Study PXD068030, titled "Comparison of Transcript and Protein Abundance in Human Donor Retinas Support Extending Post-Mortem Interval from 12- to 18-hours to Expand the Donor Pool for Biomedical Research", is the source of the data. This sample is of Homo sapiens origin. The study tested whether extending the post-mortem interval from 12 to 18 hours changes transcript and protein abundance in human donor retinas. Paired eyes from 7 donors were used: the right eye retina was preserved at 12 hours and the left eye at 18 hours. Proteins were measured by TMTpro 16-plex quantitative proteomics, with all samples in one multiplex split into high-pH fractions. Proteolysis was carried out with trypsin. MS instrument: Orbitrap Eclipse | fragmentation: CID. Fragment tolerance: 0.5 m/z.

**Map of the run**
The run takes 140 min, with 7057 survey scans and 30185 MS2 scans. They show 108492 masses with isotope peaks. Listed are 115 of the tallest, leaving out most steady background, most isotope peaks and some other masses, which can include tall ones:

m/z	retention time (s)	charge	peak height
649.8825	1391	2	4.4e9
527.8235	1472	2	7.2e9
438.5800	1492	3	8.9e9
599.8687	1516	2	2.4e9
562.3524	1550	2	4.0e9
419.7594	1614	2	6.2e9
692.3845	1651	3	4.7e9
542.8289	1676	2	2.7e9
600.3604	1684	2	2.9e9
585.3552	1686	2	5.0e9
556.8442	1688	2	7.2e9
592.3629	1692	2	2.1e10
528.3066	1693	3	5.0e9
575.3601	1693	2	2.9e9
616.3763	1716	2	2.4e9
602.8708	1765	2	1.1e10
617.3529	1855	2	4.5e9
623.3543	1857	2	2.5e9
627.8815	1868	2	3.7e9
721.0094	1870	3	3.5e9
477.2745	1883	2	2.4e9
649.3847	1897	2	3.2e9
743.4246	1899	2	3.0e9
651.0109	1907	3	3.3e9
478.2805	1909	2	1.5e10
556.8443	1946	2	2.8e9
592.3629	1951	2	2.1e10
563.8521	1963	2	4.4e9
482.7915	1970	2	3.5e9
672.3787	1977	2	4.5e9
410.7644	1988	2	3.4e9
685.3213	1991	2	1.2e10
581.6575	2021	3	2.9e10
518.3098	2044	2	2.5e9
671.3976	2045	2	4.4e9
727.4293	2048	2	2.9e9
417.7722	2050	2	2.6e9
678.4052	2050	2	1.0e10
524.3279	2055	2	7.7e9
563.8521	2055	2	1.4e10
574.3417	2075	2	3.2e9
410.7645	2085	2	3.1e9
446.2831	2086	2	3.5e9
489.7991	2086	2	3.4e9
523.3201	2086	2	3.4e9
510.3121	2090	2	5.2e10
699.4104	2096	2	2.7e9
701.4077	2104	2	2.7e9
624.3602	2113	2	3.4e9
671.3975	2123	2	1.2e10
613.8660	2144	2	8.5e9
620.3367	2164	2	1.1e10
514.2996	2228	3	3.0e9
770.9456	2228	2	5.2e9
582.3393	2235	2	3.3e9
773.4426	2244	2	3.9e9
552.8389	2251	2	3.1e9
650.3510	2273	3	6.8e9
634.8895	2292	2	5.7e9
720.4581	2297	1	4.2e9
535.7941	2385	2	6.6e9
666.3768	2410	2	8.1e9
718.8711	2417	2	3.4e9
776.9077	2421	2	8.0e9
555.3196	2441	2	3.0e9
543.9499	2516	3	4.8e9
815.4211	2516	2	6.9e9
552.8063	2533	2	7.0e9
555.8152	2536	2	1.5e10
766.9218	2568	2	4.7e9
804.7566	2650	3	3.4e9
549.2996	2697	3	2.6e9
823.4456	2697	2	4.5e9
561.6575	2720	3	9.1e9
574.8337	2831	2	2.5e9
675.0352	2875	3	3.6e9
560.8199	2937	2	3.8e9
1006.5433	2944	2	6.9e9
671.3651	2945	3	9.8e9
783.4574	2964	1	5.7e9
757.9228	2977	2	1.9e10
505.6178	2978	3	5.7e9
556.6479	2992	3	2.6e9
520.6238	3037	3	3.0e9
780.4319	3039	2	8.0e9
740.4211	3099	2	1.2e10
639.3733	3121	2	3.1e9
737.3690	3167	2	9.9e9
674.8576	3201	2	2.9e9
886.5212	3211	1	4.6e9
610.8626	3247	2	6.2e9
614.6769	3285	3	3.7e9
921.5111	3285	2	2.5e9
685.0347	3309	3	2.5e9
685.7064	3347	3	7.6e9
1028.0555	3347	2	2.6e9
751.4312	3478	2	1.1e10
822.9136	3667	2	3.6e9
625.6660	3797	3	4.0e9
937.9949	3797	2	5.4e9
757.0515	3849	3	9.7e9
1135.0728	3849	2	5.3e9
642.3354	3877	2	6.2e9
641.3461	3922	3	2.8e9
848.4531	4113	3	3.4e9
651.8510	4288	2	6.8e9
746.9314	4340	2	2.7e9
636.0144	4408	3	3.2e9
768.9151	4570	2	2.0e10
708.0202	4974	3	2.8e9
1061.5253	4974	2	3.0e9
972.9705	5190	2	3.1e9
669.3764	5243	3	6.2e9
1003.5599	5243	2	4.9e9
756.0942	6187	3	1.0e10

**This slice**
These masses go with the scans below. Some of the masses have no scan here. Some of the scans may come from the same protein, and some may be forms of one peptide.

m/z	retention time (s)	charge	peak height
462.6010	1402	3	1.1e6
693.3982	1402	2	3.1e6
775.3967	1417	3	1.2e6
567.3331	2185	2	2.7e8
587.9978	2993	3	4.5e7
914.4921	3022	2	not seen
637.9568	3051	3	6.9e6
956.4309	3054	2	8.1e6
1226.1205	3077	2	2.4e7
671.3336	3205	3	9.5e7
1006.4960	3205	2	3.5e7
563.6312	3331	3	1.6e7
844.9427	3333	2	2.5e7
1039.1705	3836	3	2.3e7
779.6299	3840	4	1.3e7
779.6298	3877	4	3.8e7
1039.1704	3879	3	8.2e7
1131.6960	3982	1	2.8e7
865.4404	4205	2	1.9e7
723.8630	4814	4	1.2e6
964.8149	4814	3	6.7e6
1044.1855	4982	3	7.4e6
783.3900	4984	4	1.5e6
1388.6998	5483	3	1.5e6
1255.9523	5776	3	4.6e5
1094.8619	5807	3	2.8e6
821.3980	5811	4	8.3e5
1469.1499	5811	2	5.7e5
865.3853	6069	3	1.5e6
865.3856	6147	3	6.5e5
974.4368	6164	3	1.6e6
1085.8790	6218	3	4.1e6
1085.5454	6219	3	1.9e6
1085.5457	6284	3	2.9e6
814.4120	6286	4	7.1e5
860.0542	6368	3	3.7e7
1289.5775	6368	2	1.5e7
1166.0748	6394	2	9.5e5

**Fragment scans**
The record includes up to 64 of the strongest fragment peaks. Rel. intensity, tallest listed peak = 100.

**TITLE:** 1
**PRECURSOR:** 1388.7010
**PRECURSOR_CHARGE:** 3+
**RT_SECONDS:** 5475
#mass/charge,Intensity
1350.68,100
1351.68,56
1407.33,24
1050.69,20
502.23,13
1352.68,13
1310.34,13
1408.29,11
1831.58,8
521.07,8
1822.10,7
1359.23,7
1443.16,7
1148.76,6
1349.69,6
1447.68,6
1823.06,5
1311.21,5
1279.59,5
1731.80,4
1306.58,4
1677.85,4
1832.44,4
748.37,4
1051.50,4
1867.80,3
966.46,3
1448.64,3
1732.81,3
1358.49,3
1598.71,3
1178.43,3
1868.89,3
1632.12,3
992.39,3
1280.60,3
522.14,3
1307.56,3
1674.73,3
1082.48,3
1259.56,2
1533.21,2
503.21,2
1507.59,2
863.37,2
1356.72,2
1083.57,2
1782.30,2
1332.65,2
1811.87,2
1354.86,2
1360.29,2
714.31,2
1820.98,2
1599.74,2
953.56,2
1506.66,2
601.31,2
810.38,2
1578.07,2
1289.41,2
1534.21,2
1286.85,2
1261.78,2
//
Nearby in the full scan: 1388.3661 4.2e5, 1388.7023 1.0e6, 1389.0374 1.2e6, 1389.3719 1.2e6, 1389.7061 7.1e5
Hits:
1) [TMTpro]-LFGTSPATEAAPPPPEPVPAAEGPATVQSVEDFVPDDR at M+1 [0.99]
What each peak is:
y4 502.23
y4 M+1 503.21
y5 601.31
y6 748.37
y7 863.37
y18^2 966.46
y8 992.39
y20^2 1050.69
y22^2 1148.76
y10 1178.43
b10 1279.59
b10 M+1 1280.60
y11 1306.58
y11 M+1 1307.56
y25^2 1310.34
y26-18^2 1349.69
b11 1350.68
b11 M+1 1351.68
y26^2 1358.49
y27^2 1407.33
y28^2 1443.16
b12 1447.68
b12 M+1 1448.64
y13 1506.66
y15 1674.73
y16 1731.80
y16 M+1 1732.81
b34^2 1831.58

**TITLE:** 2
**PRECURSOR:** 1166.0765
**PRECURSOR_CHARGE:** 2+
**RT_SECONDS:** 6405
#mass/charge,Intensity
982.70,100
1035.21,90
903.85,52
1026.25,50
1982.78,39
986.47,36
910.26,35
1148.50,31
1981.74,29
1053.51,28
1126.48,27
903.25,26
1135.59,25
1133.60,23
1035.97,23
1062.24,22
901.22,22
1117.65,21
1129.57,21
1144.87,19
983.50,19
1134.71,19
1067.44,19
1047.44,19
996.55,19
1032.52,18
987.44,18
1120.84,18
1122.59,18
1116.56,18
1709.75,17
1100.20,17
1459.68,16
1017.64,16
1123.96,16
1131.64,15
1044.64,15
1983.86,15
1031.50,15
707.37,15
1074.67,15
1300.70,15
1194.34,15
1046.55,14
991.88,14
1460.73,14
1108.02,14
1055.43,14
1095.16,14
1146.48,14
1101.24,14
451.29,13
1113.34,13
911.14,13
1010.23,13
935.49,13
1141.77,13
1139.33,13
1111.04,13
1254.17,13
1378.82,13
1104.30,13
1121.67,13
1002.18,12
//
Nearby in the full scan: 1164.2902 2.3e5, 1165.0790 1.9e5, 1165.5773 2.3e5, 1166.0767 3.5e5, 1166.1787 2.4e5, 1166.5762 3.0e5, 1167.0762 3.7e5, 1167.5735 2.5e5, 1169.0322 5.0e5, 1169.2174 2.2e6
Hits:
1) [TMTpro]-LC[Carbamidomethyl]EPEVLNSLEETYSPF [0.30]
2) something unlisted [0.70]
What each peak is:
b3 707.37
b6 1032.52
a7 1117.65
b10 1459.68
b10 M+1 1460.73

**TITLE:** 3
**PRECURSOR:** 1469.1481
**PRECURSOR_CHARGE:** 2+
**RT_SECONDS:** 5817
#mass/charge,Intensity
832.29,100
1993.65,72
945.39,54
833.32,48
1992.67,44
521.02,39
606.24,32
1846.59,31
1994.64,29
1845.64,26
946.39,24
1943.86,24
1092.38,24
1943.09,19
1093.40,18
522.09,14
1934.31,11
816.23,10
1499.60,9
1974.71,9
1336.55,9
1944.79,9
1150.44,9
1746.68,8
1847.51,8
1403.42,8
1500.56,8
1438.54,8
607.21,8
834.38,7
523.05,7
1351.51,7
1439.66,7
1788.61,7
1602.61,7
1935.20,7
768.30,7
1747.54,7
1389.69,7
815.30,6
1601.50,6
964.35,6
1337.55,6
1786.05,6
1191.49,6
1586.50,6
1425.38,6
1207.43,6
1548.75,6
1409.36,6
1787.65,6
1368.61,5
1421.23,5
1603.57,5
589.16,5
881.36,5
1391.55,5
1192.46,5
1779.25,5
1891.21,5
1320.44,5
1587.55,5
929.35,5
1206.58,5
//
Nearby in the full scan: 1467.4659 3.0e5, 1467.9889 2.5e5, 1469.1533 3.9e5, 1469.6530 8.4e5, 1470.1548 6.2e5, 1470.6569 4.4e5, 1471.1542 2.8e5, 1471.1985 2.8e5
Hits:
1) [TMTpro]-VDSDDQWGEYSC[Carbamidomethyl]VFLPEPM[Oxidation]GTAN [0.85]
2) [TMTpro]-VDSDDQWGEYSC[Carbamidomethyl]VFLPEP[Oxidation]MGTAN [0.15]
These differ only in where the modification sits.
What each peak is (first sequence):
y6-17 589.16
y6 or b3 606.24
y8-17 815.30
y8 832.29
y8 M+1 833.32
y9 945.39
b6 964.35
y10 1092.38
y10 M+1 1093.40
b7 1150.44
y11 1191.49
y11 M+1 1192.46
b8 1207.43
b9 1336.55
b9 M+1 1337.55
y12 1351.51
y13 1438.54
y13 M+1 1439.66
b10 1499.60
b10 M+1 1500.56
b11 1586.50
b11 M+1 1587.55
y14 1601.50
y14 M+1 1602.61
b12 1746.68
b12 M+1 1747.54
y16 1787.65
y16 M+1 1788.61
b13 1845.64
b13 M+1 1846.59
b14-18 1974.71
b14 1992.67

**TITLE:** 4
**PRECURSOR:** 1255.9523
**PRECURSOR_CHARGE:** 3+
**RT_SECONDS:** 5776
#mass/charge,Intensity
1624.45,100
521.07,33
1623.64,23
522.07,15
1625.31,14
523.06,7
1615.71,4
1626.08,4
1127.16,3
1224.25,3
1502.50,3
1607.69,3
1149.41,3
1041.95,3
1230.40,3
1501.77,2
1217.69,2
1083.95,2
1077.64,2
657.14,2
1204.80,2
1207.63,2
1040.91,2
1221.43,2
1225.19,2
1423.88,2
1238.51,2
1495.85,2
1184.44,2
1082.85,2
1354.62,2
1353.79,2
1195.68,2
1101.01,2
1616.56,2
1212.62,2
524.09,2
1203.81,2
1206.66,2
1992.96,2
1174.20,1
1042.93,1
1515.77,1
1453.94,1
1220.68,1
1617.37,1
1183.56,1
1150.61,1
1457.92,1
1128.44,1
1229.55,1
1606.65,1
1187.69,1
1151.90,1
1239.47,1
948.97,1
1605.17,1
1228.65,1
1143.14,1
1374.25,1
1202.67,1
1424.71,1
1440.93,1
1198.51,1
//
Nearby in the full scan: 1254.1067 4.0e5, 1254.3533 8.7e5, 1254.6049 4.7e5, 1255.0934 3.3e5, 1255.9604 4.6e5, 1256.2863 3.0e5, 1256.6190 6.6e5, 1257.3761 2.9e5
Hits: unknown

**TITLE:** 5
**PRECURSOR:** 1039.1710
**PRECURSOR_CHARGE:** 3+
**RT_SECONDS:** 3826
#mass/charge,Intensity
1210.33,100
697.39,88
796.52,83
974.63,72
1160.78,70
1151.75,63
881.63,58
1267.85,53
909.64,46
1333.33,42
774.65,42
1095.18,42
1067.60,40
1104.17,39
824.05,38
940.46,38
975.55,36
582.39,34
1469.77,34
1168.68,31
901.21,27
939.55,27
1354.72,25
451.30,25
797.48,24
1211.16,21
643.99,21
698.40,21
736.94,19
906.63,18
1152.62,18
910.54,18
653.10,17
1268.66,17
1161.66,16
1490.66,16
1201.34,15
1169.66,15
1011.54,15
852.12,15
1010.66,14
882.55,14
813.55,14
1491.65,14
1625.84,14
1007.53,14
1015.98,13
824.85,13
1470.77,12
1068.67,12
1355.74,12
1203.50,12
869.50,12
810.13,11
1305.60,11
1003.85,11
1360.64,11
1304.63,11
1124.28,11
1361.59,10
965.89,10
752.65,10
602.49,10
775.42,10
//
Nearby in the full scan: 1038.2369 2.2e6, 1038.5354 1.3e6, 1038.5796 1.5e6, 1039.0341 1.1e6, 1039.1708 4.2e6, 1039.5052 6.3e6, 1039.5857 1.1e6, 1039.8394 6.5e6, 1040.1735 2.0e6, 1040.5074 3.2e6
Hits:
1) [TMTpro]-HTQENC[Carbamidomethyl]ETWGVN[Deamidated]GETGTLVDMK[TMTpro] [0.98]
What each peak is:
y1 451.30
y2 582.39
b7^2 602.49
b8^2 653.10
y3 697.39
y3 M+1 698.40
b10^2 774.65
y4 796.52
y4 M+1 797.48
y13^2 813.55
b11^2 824.05
b12^2 881.63
y14^2 906.63
y5 909.64
y5 M+1 910.54
b14^2 974.63
y6 1010.66
b15-18^2 1015.98
y7 1067.60
y7 M+1 1068.67
b17-18^2 1095.18
b17^2 1104.17
b18^2 1160.78
y8 1168.68
y8 M+1 1169.66
b7 1203.50
b19^2 1210.33
b20^2 1267.85
b8 1304.63
b21^2 1333.33
y10 1354.72
y10 M+1 1355.74
y11 1469.77
y11 M+1 1470.77
b9 1490.66
b9 M+1 1491.65
y13 1625.84

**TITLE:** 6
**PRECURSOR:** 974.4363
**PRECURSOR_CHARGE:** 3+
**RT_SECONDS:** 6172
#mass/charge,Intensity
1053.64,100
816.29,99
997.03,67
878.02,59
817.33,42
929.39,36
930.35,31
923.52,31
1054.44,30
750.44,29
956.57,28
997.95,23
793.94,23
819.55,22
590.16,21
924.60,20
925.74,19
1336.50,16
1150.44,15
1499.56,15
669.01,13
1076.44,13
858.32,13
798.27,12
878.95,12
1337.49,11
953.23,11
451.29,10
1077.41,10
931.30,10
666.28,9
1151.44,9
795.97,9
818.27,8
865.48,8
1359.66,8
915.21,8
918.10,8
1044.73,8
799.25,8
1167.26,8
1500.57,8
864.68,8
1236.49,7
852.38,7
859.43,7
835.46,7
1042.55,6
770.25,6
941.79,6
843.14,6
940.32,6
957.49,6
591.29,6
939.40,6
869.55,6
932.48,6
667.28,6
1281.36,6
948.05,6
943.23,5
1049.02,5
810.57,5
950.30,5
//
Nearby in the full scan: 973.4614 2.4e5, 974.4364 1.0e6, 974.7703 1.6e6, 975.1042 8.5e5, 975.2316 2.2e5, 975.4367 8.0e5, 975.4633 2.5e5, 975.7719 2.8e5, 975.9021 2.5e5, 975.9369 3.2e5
Against scan 3, this peptide measures about 15.99 Da lighter. The peaks in common include scan 3's b7, b9 and b10. Shifted by that mass: that scan's y8 to 816.29, y9 to 929.39, y10 to 1076.44.
Hits:
1) [TMTpro]-VDSDDQWGEYSC[Carbamidomethyl]VFLPEPMGTAN [0.90]
What each peak is:
y6 590.16
y6 M+1 591.29
b10^2 750.44
b11^2 793.94
y8-18 798.27
y8 816.29
y8 M+1 817.33
b13^2 923.52
y9 929.39
b14^2 997.03
b15^2 1053.64
y10 1076.44
y10 M+1 1077.41
b7 1150.44
b7 M+1 1151.44
b9 1336.50
b9 M+1 1337.49
b21^2 1359.66
b10 1499.56
b10 M+1 1500.57

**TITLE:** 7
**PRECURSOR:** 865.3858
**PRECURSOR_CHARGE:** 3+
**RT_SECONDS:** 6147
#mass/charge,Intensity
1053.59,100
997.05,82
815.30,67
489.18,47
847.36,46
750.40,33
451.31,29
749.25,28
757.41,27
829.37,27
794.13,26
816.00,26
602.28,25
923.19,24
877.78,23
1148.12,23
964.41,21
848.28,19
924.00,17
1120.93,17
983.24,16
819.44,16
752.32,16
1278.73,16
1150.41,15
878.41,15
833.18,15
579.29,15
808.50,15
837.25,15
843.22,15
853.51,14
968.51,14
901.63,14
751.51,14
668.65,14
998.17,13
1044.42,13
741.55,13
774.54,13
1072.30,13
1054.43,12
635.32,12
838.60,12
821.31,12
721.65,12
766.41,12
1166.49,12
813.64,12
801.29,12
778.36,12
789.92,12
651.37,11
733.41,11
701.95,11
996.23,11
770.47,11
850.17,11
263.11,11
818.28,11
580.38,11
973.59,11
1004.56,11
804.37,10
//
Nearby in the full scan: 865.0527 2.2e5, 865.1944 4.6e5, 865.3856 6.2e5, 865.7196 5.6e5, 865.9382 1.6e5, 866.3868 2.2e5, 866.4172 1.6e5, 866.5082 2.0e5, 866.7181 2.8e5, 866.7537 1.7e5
Relative to scan 3, the neutral mass is about 343.15 Da lighter. Shared peaks include scan 3's b6 and b7. Moved by the same mass: that scan's y8 to 489.18 (y4 here), y9 to 602.28 (y5 here), y10 to 749.25 (y6 here).
Hits:
1) [TMTpro]-VDSDDQWGEYSC[Carbamidomethyl]VFLPEPM[Oxidation] [0.80]
2) [TMTpro]-VDSDDQWGEYSC[Carbamidomethyl]VFLPEP[Oxidation]M [0.10]
These differ only in where the modification sits.
What each peak is (first sequence):
y2 263.11
y4 489.18
y5 602.28
b9^2 668.65
y6 749.25
b10^2 750.40
b11^2 794.13
b5-18 818.28
b6 964.41
b14^2 997.05
b15-18^2 1044.42
b15^2 1053.59
b7 1150.41
b17^2 1166.49

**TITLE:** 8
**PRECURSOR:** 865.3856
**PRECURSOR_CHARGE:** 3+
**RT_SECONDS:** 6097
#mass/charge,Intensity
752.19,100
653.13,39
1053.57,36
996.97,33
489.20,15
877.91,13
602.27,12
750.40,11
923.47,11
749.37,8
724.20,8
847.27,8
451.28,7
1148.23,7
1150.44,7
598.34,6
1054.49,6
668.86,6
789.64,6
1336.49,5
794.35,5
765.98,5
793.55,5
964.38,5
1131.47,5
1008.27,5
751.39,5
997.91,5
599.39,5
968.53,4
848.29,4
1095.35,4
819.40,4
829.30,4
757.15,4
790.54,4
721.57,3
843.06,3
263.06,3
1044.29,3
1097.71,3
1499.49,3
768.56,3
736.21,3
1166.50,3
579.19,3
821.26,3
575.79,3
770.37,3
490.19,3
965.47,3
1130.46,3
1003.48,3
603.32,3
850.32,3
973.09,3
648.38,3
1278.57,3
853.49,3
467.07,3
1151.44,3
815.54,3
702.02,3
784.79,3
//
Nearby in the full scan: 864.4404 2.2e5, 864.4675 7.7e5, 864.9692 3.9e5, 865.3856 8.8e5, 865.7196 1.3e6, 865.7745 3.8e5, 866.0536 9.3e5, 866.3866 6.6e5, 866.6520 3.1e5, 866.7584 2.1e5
Compared with scan 3, the neutral mass is about 343.15 Da lighter. Shared peaks include scan 3's b6, b7 and b9. Moved by the same mass: scan 3's y8 to 489.20 (y4 here), y9 to 602.27 (y5 here), y10 to 749.37 (y6 here), y13 to 1095.35 (y9 here).
Hits:
1) [TMTpro]-VDSDDQWGEYSC[Carbamidomethyl]VFLPEPM[Oxidation] [0.75]
2) [TMTpro]-VDSDDQWGEYSC[Carbamidomethyl]VFLPEP[Oxidation]M [0.10]
These differ only in where the modification sits.
What each peak is (first sequence):
y2 263.06
y4 489.20
y4 M+1 490.19
y5 602.27
y5 M+1 603.32
b9^2 668.86
y6 749.37
b10^2 750.40
b11-18^2 784.79
b13^2 923.47
b6 964.38
b6 M+1 965.47
b14^2 996.97
b15^2 1053.57
y9 1095.35
b7 1150.44
b7 M+1 1151.44
b17^2 1166.50
b9 1336.49

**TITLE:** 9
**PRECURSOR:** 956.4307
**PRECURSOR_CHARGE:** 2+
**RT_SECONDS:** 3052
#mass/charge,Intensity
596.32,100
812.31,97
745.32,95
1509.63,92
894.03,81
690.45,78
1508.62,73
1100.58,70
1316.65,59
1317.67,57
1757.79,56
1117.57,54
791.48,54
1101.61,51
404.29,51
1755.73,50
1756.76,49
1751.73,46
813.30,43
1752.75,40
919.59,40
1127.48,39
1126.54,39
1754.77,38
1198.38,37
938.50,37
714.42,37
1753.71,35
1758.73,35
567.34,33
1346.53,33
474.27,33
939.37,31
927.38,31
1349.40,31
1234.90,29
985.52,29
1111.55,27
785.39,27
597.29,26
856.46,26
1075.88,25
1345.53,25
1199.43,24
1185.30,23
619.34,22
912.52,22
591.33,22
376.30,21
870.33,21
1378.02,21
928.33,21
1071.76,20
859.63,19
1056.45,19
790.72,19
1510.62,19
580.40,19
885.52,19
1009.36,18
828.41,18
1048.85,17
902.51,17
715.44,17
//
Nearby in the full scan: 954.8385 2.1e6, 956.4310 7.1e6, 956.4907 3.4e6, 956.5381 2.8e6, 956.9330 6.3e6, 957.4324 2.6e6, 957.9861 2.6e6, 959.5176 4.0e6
Hits:
1) [TMTpro]-VYFAAEDTDC[Carbamidomethyl]C[Carbamidomethyl]TR [0.99]
What each peak is:
a1 376.30
b1 404.29
b2 567.34
y4 596.32
y4 M+1 597.29
b3 714.42
b3 M+1 715.44
b4 785.39
y6 812.31
y6 M+1 813.30
b5 856.46
y7 927.38
y7 M+1 928.33
b6 985.52
y8 1056.45
b7 1100.58
b7 M+1 1101.61
y9 1127.48
y10 1198.38
y10 M+1 1199.43
b9 1316.65
b9 M+1 1317.67
y11 1345.53
y12 1508.62

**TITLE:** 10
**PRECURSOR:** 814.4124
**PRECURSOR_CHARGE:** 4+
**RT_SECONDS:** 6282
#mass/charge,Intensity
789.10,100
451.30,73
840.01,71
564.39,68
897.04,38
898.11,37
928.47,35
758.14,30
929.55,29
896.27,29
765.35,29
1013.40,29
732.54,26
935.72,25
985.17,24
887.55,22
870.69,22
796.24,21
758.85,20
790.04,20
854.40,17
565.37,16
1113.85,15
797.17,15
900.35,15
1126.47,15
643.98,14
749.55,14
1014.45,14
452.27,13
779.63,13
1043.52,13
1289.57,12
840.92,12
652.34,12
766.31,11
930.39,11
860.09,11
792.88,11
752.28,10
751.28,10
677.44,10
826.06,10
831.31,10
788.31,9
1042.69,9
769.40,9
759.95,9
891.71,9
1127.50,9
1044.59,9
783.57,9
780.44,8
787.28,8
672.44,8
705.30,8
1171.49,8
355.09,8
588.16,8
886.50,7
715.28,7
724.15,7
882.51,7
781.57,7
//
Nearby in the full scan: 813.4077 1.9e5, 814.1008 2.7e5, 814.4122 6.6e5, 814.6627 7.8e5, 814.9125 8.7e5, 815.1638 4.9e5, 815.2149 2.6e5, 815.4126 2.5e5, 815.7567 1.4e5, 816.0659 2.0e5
Hits:
1) [TMTpro]-AFELYDQDGN[Deamidated]GYIDENELDALLK[TMTpro] [0.90]
What each peak is:
y1 451.30
y1 M+1 452.27
y2 564.39
y2 M+1 565.37
b3 652.34
y3 677.44
y10^2 732.54
b11-18^2 749.55
b4 765.35
b4 M+1 766.31
y11^2 789.10
b12^2 840.01
y12^2 870.69
b13-18^2 887.55
b13^2 896.27
b5 928.47
y15^2 985.17
y16^2 1042.69
b6 1043.52
b6 M+1 1044.59
b7 1171.49
b20^2 1289.57

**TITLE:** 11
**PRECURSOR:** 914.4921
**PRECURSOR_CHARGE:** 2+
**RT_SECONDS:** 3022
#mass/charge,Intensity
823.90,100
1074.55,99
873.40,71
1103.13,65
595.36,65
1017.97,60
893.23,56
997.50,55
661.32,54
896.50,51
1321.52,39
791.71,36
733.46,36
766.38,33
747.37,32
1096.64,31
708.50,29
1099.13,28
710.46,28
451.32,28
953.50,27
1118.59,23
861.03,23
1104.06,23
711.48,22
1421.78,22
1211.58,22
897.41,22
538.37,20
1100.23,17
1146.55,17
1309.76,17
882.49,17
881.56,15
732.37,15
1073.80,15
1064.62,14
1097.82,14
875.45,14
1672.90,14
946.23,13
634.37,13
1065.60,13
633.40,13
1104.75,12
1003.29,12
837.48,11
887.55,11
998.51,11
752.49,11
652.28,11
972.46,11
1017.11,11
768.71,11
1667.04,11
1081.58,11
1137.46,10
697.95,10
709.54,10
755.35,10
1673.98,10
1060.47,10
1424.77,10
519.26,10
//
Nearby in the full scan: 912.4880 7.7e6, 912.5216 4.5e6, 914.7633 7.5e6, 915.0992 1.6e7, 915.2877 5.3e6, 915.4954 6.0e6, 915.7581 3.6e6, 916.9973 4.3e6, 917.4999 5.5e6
Hits:
1) [TMTpro]-VDIDQGADMQK[TMTpro] [0.90]
What each peak is:
y1 451.32
b2 519.26
y3 710.46
b4 747.37
b5 875.45
y5 896.50
y5 M+1 897.41
y6 953.50
y7 1081.58
b8 1118.59
y9 1309.76
y10 1424.77

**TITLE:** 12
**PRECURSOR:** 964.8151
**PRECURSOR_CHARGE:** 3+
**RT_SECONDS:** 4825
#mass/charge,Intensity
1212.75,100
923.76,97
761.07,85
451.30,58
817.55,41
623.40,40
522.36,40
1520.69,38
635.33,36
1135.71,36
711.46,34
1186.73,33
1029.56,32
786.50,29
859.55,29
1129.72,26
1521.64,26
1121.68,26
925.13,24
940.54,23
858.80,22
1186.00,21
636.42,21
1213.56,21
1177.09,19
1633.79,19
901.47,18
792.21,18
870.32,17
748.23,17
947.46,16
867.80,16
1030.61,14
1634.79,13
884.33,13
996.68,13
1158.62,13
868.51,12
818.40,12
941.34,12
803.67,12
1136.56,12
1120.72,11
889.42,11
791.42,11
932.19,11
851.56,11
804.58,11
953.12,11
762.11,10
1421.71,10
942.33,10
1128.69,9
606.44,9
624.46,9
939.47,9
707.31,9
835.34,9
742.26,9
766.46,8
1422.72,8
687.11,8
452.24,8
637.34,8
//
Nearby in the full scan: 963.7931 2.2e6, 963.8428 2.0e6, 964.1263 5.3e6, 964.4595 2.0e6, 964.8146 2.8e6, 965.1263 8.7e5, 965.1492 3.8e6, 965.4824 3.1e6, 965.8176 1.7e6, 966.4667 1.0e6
Hits:
1) [TMTpro]-SDVTSYDYDAVLTEAGDYTAK[TMTpro] [0.99]
What each peak is:
y1 451.30
y1 M+1 452.24
y2 522.36
b3 or y3-17 606.44
y3 623.40
y3 M+1 624.46
y10^2 687.11
b4 707.31
b10^2 711.46
b11^2 761.07
a5 766.46
y4 786.50
b12^2 817.55
b13^2 867.80
y5 901.47
b14-18^2 923.76
b6-18 939.47
y6-18 940.54
y6-18 M+1 941.34
b16^2 996.68
y7 1029.56
y7 M+1 1030.61
b18^2 1135.71
y8 1158.62
b19-18^2 1177.09
b19^2 1186.00
b20-18^2 1212.75
b10 1421.71
b10 M+1 1422.72
b11 1520.69
b11 M+1 1521.64
b12 1633.79
b12 M+1 1634.79

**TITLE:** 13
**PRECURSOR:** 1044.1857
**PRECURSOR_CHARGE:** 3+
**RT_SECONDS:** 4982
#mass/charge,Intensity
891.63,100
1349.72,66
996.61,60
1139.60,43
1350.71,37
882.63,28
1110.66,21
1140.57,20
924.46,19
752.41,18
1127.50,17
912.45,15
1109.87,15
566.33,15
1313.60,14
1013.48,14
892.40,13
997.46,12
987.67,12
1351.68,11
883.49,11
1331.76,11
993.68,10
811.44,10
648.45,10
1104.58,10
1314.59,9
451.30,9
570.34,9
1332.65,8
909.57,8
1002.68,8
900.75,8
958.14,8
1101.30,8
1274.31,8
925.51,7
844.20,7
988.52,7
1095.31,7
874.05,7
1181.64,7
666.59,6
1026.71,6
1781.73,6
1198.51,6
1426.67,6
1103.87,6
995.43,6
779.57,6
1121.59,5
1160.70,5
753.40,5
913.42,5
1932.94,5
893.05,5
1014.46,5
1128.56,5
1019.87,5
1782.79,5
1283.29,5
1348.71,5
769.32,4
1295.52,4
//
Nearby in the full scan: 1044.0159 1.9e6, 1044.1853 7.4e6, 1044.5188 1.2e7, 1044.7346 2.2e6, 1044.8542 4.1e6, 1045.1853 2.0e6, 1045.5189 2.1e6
Hits:
1) [TMTpro]-LDDYLNTPLPEEIDANTC[Carbamidomethyl]GEDK[TMTpro] [0.99]
What each peak is:
y1 451.30
y2 566.33
b7^2 570.34
b3 648.45
y4 752.41
y4 M+1 753.40
y11-18^2 769.32
b11-18^2 779.57
b4 811.44
y13-18^2 882.63
y13^2 891.63
b13-18^2 900.75
b13^2 909.57
y5 912.45
y5 M+1 913.42
b5 924.46
b5 M+1 925.51
b14-18^2 958.14
y15-18^2 987.67
b15-18^2 993.68
y6-18 995.43
y15^2 996.61
b15^2 1002.68
y6 1013.48
y6 M+1 1014.46
b17-18^2 1101.30
b17^2 1109.87
b7-18 1121.59
y7 1127.50
y7 M+1 1128.56
b7 1139.60
b7 M+1 1140.57
y18^2 1160.70
y8 1198.51
b20-18^2 1274.31
b20^2 1283.29
y9-18 1295.52
y9 1313.60
y9 M+1 1314.59
b9-18 or b21-18^2 1331.76
b9 1349.72
b9 M+1 1350.71
y10 1426.67
y13 1781.73
y13 M+1 1782.79
b14 1932.94

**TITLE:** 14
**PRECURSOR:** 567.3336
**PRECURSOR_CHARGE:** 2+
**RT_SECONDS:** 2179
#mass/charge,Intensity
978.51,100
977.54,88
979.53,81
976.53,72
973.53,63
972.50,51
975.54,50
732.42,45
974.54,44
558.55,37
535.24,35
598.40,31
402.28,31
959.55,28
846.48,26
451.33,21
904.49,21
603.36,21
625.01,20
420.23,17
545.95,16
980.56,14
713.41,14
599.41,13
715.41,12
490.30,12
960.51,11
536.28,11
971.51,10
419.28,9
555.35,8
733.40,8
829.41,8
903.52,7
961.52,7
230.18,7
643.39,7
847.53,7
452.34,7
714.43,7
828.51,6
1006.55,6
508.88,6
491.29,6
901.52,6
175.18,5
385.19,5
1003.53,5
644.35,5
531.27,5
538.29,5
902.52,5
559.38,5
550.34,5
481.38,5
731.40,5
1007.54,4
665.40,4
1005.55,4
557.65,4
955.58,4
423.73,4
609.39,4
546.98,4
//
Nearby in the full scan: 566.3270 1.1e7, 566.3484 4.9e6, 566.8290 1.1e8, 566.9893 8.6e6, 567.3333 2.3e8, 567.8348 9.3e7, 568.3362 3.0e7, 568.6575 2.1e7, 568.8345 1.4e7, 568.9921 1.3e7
Hits:
1) [TMTpro]-NALENIR [0.90]
2) [TMTpro]-NALENLR [0.05]
The I/L forms fit the peaks equally well.
What each peak is (first sequence):
y1 175.18
y3-17 385.19
y3 402.28
b1 419.28
b2 490.30
y4 531.27
p-18^2 558.55
b3 603.36
y6 715.41
b4 732.42
b4 M+1 733.40
b5-18 828.51
b5-17 829.41
b5 846.48
b5 M+1 847.53
b6 959.55
b6 M+1 960.51

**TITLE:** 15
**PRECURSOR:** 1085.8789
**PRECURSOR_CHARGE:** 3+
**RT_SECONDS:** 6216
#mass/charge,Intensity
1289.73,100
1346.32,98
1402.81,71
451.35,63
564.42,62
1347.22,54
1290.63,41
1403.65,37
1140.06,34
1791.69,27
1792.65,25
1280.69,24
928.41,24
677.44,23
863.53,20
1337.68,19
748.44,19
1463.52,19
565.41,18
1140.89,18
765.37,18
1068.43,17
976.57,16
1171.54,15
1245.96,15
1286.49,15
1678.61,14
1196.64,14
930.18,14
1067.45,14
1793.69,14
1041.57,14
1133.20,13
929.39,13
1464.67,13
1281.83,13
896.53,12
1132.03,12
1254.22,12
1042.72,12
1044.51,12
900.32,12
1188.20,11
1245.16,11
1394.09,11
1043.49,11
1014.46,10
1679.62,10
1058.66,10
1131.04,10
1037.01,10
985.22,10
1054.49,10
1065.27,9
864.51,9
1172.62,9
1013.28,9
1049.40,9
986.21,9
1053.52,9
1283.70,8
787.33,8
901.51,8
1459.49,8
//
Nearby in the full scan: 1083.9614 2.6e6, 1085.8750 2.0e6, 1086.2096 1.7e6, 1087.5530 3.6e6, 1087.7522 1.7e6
Hits:
1) [TMTpro]-AFELYDQDGN[Deamidated]GYIDENELDALLK[TMTpro] at M+1 [0.90]
What each peak is:
y1 451.35
y2 564.42
y2 M+1 565.41
y3 677.44
y4 748.44
b4 765.37
y5 863.53
y5 M+1 864.51
b13^2 896.53
b5 928.41
b5 M+1 929.39
y6 976.57
y15^2 985.22
b17-18^2 1131.04
b17^2 1140.06
b7 1171.54
b7 M+1 1172.62
b18^2 1196.64
b19-18^2 1245.16
b19^2 1254.22
b20-18^2 1280.69
b8 1286.49
b20^2 1289.73
b21^2 1346.32
b22^2 1402.81
b12 1678.61
b12 M+1 1679.62
b13 1791.69
b13 M+1 1792.65

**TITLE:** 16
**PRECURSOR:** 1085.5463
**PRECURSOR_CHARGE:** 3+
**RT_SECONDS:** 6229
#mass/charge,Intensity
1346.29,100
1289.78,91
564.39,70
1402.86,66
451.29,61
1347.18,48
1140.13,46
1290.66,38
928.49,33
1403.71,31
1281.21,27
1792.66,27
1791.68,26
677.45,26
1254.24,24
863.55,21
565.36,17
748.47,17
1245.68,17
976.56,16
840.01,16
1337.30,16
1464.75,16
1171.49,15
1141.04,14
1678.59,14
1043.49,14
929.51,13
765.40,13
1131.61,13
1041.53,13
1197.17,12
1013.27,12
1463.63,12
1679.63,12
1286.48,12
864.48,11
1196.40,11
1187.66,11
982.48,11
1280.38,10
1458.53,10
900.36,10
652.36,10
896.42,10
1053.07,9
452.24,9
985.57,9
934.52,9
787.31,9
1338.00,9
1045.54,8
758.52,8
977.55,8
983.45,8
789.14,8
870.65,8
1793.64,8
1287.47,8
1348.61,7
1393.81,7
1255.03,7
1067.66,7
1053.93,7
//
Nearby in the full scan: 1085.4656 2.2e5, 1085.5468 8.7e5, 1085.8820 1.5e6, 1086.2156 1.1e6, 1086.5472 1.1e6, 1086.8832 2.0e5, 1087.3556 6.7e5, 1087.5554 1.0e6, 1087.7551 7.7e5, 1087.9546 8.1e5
Same neutral mass as scan 10, at another charge. Shared peaks include scan 10's b12^2, b13^2, b20^2, y1, y2, y3, y11^2 and y12^2.
Hits:
1) [TMTpro]-AFELYDQDGN[Deamidated]GYIDENELDALLK[TMTpro] [0.98]
What each peak is:
y1 451.29
y1 M+1 452.24
y2 564.39
y2 M+1 565.36
b3 652.36
y3 677.45
y4 748.47
b11^2 758.52
b4 765.40
y11^2 789.14
b12^2 840.01
y5 863.55
y5 M+1 864.48
y12^2 870.65
b13^2 896.42
b5 928.49
b5 M+1 929.51
y6 976.56
y6 M+1 977.55
b6 1043.49
b17^2 1140.13
b7 1171.49
b18-18^2 1187.66
b18^2 1196.40
y19^2 1245.68
b19^2 1254.24
b8 1286.48
b8 M+1 1287.47
b20^2 1289.78
b21-18^2 1337.30
b21^2 1346.29
y9 1348.61
b22-18^2 1393.81
b22^2 1402.86
b10 1458.53
y10 1463.63
b12 1678.59
b12 M+1 1679.63
b13 1791.68
b13 M+1 1792.66

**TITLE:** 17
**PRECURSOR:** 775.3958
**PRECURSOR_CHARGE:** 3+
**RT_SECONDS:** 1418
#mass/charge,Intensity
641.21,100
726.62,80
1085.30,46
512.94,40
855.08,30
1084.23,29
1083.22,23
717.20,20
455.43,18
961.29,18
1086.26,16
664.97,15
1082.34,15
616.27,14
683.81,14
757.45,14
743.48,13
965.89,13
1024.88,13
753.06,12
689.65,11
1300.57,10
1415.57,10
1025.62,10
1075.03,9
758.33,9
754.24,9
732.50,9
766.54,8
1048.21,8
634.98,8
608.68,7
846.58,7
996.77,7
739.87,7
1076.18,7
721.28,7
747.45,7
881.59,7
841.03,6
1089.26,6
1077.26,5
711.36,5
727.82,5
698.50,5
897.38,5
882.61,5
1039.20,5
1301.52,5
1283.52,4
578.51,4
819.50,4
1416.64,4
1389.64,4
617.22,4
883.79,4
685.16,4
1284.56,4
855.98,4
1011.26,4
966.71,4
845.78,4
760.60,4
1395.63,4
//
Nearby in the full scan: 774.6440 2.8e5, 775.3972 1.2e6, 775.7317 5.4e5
Hits:
1) [TMTpro]-K[TMTpro]GDDQSRQGGAPDAGQE [0.99]
What each peak is:
b3^2 455.43
b4^2 512.94
y6 616.27
y6 M+1 617.22
b13^3 641.21
b14^3 664.97
b15^3 683.81
b7^2 698.50
b16^3 726.62
a2 766.54
b10^2 819.50
b11^2 855.08
a3 881.59
b13^2 961.29
b15^2 1024.88
y11 1085.30
y11 M+1 1086.26
b16^2 1089.26
y13-17 1283.52
y13-17 M+1 1284.56
y13 1300.57
y13 M+1 1301.52
b7 1395.63
y14 1415.57
y14 M+1 1416.64

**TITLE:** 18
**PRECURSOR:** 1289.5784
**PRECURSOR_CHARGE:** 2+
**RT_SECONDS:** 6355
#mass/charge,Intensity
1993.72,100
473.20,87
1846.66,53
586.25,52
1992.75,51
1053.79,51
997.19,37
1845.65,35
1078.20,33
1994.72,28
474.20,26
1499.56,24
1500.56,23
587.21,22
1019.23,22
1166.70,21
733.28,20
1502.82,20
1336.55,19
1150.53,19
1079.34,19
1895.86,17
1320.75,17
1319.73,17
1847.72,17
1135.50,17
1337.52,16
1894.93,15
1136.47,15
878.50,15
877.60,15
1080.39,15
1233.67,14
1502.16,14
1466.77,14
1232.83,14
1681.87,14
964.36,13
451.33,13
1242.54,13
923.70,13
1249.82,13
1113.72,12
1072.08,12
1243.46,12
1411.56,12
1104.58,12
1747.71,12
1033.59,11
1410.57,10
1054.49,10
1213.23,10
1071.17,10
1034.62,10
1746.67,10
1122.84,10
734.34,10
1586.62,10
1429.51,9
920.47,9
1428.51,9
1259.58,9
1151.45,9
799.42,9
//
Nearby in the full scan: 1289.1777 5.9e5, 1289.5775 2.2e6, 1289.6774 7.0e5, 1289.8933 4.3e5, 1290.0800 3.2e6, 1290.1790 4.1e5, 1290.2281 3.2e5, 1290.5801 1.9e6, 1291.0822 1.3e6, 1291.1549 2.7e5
Against scan 6, this peptide measures about 343.14 Da lighter. Shared peaks include that scan's b7, b9 and b10. Moved by the same mass: scan 6's y8 to 473.20 (y4 here), y9 to 586.25 (y5 here), y10 to 733.28 (y6 here).
Hits:
1) [TMTpro]-VDSDDQWGEYSC[Carbamidomethyl]VFLPEPM [0.99]
What each peak is:
y4 473.20
y4 M+1 474.20
y5 586.25
y5 M+1 587.21
y6 733.28
y6 M+1 734.34
b6 964.36
b7 1150.53
b7 M+1 1151.45
y10 1242.54
y10 M+1 1243.46
b9 1336.55
b9 M+1 1337.52
y12-18 1410.57
y12 1428.51
y12 M+1 1429.51
b10 1499.56
b10 M+1 1500.56
b11 1586.62
b12 1746.67
b12 M+1 1747.71
b13 1845.65
b14 1992.75

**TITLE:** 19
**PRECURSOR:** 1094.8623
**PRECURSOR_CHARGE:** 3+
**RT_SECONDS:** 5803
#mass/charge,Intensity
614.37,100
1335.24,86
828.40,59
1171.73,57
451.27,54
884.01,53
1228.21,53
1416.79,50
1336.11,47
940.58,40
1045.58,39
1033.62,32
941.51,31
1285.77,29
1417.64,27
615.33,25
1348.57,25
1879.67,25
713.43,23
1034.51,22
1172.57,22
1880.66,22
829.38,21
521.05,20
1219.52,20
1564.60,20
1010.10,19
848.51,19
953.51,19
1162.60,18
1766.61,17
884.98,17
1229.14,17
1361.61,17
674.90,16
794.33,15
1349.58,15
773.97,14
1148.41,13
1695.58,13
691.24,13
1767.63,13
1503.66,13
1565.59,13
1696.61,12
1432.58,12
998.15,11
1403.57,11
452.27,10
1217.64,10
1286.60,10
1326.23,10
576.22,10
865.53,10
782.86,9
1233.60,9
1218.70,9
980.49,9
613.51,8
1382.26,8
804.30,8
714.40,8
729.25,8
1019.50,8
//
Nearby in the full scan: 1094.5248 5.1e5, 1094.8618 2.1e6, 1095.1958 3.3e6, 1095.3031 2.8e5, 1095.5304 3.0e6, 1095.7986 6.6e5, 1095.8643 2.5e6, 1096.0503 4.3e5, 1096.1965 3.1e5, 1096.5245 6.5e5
Hits:
1) [TMTpro]-MENDPQEAESEMALDAEFLDVYK[TMTpro] [0.99]
What each peak is:
y1 451.27
y1 M+1 452.27
y2 614.37
y2 M+1 615.33
b9^2 674.90
y3 713.43
y3 M+1 714.40
b11-18^2 773.97
b11^2 782.86
b4 794.33
y4 828.40
y4 M+1 829.38
b12^2 848.51
b13^2 884.01
b14^2 940.58
y5 941.51
b15^2 998.15
b6 1019.50
b16^2 1033.62
b7 1148.41
b18-18^2 1162.60
b18^2 1171.73
y7 1217.64
y7 M+1 1218.70
b8 1219.52
b19^2 1228.21
b20^2 1285.77
b21-18^2 1326.23
b21^2 1335.24
b9 1348.57
b9 M+1 1349.58
y9 1403.57
b22^2 1416.79
b11 1564.60
b11 M+1 1565.59
b12 1695.58
b12 M+1 1696.61
b13 1766.61
b13 M+1 1767.63
b14 1879.67
b14 M+1 1880.66

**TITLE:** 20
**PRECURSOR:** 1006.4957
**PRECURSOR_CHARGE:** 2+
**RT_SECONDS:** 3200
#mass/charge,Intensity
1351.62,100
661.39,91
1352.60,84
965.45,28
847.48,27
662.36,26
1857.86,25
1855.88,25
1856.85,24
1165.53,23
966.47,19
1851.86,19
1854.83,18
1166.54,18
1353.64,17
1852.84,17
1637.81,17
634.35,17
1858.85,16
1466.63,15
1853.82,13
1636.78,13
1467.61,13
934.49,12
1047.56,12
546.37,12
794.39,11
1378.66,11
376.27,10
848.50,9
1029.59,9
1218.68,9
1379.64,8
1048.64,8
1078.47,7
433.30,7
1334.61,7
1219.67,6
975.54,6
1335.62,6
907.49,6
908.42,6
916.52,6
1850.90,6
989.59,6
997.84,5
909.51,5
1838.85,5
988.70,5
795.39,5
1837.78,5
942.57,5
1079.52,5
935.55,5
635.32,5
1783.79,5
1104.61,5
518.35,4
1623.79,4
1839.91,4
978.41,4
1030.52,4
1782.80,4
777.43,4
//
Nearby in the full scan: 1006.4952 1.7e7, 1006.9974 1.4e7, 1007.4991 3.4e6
Hits:
1) [TMTpro]-AGIDGESIGNC[Carbamidomethyl]PFSQR [0.99]
What each peak is:
b1 376.27
b2 433.30
a3 518.35
b3 546.37
y5 634.35
y5 M+1 635.32
b4 661.39
b4 M+1 662.36
y6-17 777.43
y6 794.39
y6 M+1 795.39
b6 847.48
b6 M+1 848.50
y7 908.42
b7-18 916.52
b7 934.49
b7 M+1 935.55
y8 965.45
y8 M+1 966.47
b8-18 1029.59
b8-18 M+1 1030.52
b8 1047.56
b8 M+1 1048.64
y9 1078.47
y9 M+1 1079.52
b9 1104.61
y10 1165.53
y10 M+1 1166.54
b10 1218.68
b10 M+1 1219.67
y12-17 1334.61
y12-17 M+1 1335.62
y12 1351.62
y12 M+1 1352.60
b11 1378.66
b11 M+1 1379.64
y13 1466.63
y13 M+1 1467.61
y15 1636.78
b15 1837.78
b15 M+1 1838.85

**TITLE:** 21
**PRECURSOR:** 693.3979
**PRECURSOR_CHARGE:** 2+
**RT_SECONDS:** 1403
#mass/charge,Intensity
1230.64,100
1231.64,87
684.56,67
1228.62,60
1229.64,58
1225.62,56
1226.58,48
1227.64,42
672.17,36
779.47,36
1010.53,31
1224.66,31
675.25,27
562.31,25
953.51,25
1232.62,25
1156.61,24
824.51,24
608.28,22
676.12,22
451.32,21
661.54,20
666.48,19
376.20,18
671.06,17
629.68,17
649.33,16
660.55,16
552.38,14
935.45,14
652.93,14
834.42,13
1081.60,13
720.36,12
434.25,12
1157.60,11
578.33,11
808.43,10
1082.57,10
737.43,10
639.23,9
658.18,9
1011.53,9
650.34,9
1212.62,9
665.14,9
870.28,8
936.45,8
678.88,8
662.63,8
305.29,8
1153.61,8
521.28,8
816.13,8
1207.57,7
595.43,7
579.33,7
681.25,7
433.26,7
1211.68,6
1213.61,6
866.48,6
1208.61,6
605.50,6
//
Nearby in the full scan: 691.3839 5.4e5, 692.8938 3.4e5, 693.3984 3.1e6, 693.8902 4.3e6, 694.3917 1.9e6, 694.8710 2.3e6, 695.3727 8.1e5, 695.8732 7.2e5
Hits:
1) [TMTpro]-AGESANTK[TMTpro] [0.99]
What each peak is:
b1 376.20
y1-17 434.25
y1 451.32
y2 552.38
b3 562.31
b4 649.33
y3 666.48
p-18^2 684.56
b5 720.36
y4 737.43
y5 824.51
b6 834.42
b7 935.45
y6 953.51
y7 1010.53
y7 M+1 1011.53

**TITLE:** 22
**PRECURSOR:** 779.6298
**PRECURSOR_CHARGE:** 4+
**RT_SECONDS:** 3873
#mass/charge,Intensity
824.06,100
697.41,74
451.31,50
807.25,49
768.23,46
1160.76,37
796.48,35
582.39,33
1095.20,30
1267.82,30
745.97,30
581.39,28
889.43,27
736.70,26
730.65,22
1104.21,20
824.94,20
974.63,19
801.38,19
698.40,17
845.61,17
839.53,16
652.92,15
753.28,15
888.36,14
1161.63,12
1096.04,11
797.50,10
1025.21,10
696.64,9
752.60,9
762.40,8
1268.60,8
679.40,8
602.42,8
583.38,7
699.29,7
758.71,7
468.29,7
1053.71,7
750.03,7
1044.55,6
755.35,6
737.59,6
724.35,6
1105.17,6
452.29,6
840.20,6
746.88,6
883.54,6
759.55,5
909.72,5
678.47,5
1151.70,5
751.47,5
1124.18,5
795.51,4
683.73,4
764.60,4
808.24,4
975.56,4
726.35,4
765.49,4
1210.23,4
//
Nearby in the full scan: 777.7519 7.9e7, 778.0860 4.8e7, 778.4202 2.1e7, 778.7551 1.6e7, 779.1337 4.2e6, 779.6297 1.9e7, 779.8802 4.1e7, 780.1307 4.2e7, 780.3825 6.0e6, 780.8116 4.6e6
Same neutral mass as scan 5, at another charge. Shared peaks include scan 5's b17^2, b18^2, b19^2, b20^2, y1, y2, y3 and y4.
Hits:
1) [TMTpro]-HTQENC[Carbamidomethyl]ETWGVN[Deamidated]GETGTLVDMK[TMTpro] [0.95]
What each peak is:
y1 451.31
y1 M+1 452.29
y2 582.39
y2 M+1 583.38
b7^2 602.42
b8^2 652.92
y3-18 679.40
y3 697.41
y3 M+1 698.40
b9^2 745.97
y4 796.48
y4 M+1 797.50
b11^2 824.06
b14^2 974.63
b15^2 1025.21
b16^2 1053.71
b17-18^2 1095.20
b17^2 1104.21
b18^2 1160.76
b19^2 1210.23
b20^2 1267.82

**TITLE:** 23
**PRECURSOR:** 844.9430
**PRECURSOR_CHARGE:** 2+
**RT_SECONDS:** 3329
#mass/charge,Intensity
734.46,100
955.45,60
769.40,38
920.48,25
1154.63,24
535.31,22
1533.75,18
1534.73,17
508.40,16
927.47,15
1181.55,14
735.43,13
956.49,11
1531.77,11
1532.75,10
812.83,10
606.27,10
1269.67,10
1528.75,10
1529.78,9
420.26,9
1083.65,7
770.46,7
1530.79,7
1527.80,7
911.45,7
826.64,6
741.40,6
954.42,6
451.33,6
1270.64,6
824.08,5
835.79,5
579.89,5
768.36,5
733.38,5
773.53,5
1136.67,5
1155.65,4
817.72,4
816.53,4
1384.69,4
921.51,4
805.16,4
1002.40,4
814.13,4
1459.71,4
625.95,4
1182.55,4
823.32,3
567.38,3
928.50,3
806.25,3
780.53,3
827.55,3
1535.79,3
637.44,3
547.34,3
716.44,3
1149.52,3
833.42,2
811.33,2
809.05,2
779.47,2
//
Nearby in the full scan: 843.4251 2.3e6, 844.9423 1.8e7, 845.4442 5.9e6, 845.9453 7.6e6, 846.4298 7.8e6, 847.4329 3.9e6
Hits:
1) [TMTpro]-DDAYWPEGK[TMTpro] [0.99]
What each peak is:
b1 420.26
y1 451.33
y2 508.40
b2 535.31
b3 606.27
y3 637.44
y4-18 716.44
y4 734.46
y4 M+1 735.43
a4 741.40
b4 769.40
b4 M+1 770.46
y5 920.48
y5 M+1 921.51
a5 927.47
b5 955.45
b5 M+1 956.49
y6 1083.65
y7-18 1136.67
y7 1154.63
y7 M+1 1155.65
b7 1181.55
b7 M+1 1182.55
y8 1269.67
y8 M+1 1270.64

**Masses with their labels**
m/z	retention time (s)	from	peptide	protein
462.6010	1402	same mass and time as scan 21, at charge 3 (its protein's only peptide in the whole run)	[TMTpro]-AGESANTK[TMTpro]	KCNB2 (rests on one peptide)
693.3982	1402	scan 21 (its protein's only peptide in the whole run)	[TMTpro]-AGESANTK[TMTpro]	KCNB2 (rests on one peptide)
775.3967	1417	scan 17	[TMTpro]-K[TMTpro]GDDQSRQGGAPDAGQE	CCT3
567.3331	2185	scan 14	[TMTpro]-NALENIR	CRYL1 (or a close relative)
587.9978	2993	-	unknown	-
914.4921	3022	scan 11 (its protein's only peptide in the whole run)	[TMTpro]-VDIDQGADMQK[TMTpro]	ITGA7 (rests on one peptide)
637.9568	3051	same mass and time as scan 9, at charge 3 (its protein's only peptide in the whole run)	[TMTpro]-VYFAAEDTDC[Carbamidomethyl]C[Carbamidomethyl]TR	PLSCR1 (rests on one peptide)
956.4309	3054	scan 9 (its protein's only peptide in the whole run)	[TMTpro]-VYFAAEDTDC[Carbamidomethyl]C[Carbamidomethyl]TR	PLSCR1 (rests on one peptide)
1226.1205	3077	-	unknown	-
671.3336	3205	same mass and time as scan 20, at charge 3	[TMTpro]-AGIDGESIGNC[Carbamidomethyl]PFSQR	CLIC5
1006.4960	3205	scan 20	[TMTpro]-AGIDGESIGNC[Carbamidomethyl]PFSQR	CLIC5
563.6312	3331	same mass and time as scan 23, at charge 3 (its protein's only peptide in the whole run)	[TMTpro]-DDAYWPEGK[TMTpro]	SAFB2 (rests on one peptide)
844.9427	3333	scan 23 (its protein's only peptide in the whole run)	[TMTpro]-DDAYWPEGK[TMTpro]	SAFB2 (rests on one peptide)
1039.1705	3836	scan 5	[TMTpro]-HTQENC[Carbamidomethyl]ETWGVN[Deamidated]GETGTLVDMK[TMTpro]	CCT3
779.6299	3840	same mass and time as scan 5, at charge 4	[TMTpro]-HTQENC[Carbamidomethyl]ETWGVN[Deamidated]GETGTLVDMK[TMTpro]	CCT3
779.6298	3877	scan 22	[TMTpro]-HTQENC[Carbamidomethyl]ETWGVN[Deamidated]GETGTLVDMK[TMTpro]	CCT3
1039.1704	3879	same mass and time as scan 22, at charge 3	[TMTpro]-HTQENC[Carbamidomethyl]ETWGVN[Deamidated]GETGTLVDMK[TMTpro]	CCT3
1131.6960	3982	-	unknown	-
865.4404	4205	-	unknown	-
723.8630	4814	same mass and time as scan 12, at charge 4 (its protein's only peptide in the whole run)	[TMTpro]-SDVTSYDYDAVLTEAGDYTAK[TMTpro]	GLB1L2 (rests on one peptide)
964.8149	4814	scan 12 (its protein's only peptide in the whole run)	[TMTpro]-SDVTSYDYDAVLTEAGDYTAK[TMTpro]	GLB1L2 (rests on one peptide)
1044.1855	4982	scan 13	[TMTpro]-LDDYLNTPLPEEIDANTC[Carbamidomethyl]GEDK[TMTpro]	CLIC5
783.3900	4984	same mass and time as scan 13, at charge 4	[TMTpro]-LDDYLNTPLPEEIDANTC[Carbamidomethyl]GEDK[TMTpro]	CLIC5
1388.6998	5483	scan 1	[TMTpro]-LFGTSPATEAAPPPPEPVPAAEGPATVQSVEDFVPDDR at M+1	RABL6
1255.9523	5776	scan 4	unknown	-
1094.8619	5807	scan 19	[TMTpro]-MENDPQEAESEMALDAEFLDVYK[TMTpro]	RABL6
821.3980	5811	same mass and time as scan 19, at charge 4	[TMTpro]-MENDPQEAESEMALDAEFLDVYK[TMTpro]	RABL6
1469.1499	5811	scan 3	[TMTpro]-VDSDDQWGEYSC[Carbamidomethyl]VFLPEPM[Oxidation]GTAN (site uncertain)	BSG
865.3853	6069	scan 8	[TMTpro]-VDSDDQWGEYSC[Carbamidomethyl]VFLPEPM[Oxidation] (site uncertain)	BSG
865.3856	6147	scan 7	[TMTpro]-VDSDDQWGEYSC[Carbamidomethyl]VFLPEPM[Oxidation] (site uncertain)	BSG
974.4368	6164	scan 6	[TMTpro]-VDSDDQWGEYSC[Carbamidomethyl]VFLPEPMGTAN	BSG
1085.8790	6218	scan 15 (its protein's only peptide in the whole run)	[TMTpro]-AFELYDQDGN[Deamidated]GYIDENELDALLK[TMTpro] at M+1	CALB1 (rests on one peptide)
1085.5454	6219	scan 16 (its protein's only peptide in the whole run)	[TMTpro]-AFELYDQDGN[Deamidated]GYIDENELDALLK[TMTpro]	CALB1 (rests on one peptide)
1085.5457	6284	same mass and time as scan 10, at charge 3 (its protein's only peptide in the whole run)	[TMTpro]-AFELYDQDGN[Deamidated]GYIDENELDALLK[TMTpro]	CALB1 (rests on one peptide)
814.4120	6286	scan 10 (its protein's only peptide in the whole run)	[TMTpro]-AFELYDQDGN[Deamidated]GYIDENELDALLK[TMTpro]	CALB1 (rests on one peptide)
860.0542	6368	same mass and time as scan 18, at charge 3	[TMTpro]-VDSDDQWGEYSC[Carbamidomethyl]VFLPEPM	BSG
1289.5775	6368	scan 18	[TMTpro]-VDSDDQWGEYSC[Carbamidomethyl]VFLPEPM	BSG
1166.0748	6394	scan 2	[TMTpro]-LC[Carbamidomethyl]EPEVLNSLEETYSPF (only a guess)	ZC3H14, if the peptide is right

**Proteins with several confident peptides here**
- Scans 1 and 19: 2 peptides of Rab-like protein 6 (RABL6, Q3YEC7). These scans cover residues 116-138 and 361-398 of its 729 residues.
- Scans 3, 6, 7, 8 and 18: 2 peptides of Basigin (BSG, P35613). These scans cover residues 192-214 of its 385 residues.
- Scans 5, 17 and 22: 2 peptides of T-complex protein 1 subunit gamma (CCT3, P49368). These scans cover residues 470-491 and 529-545 of its 545 residues.
- Scans 13 and 20: 2 peptides of Chloride intracellular channel protein 5 (CLIC5, Q9NZA1). These scans cover residues 181-196 and 307-328 of its 410 residues.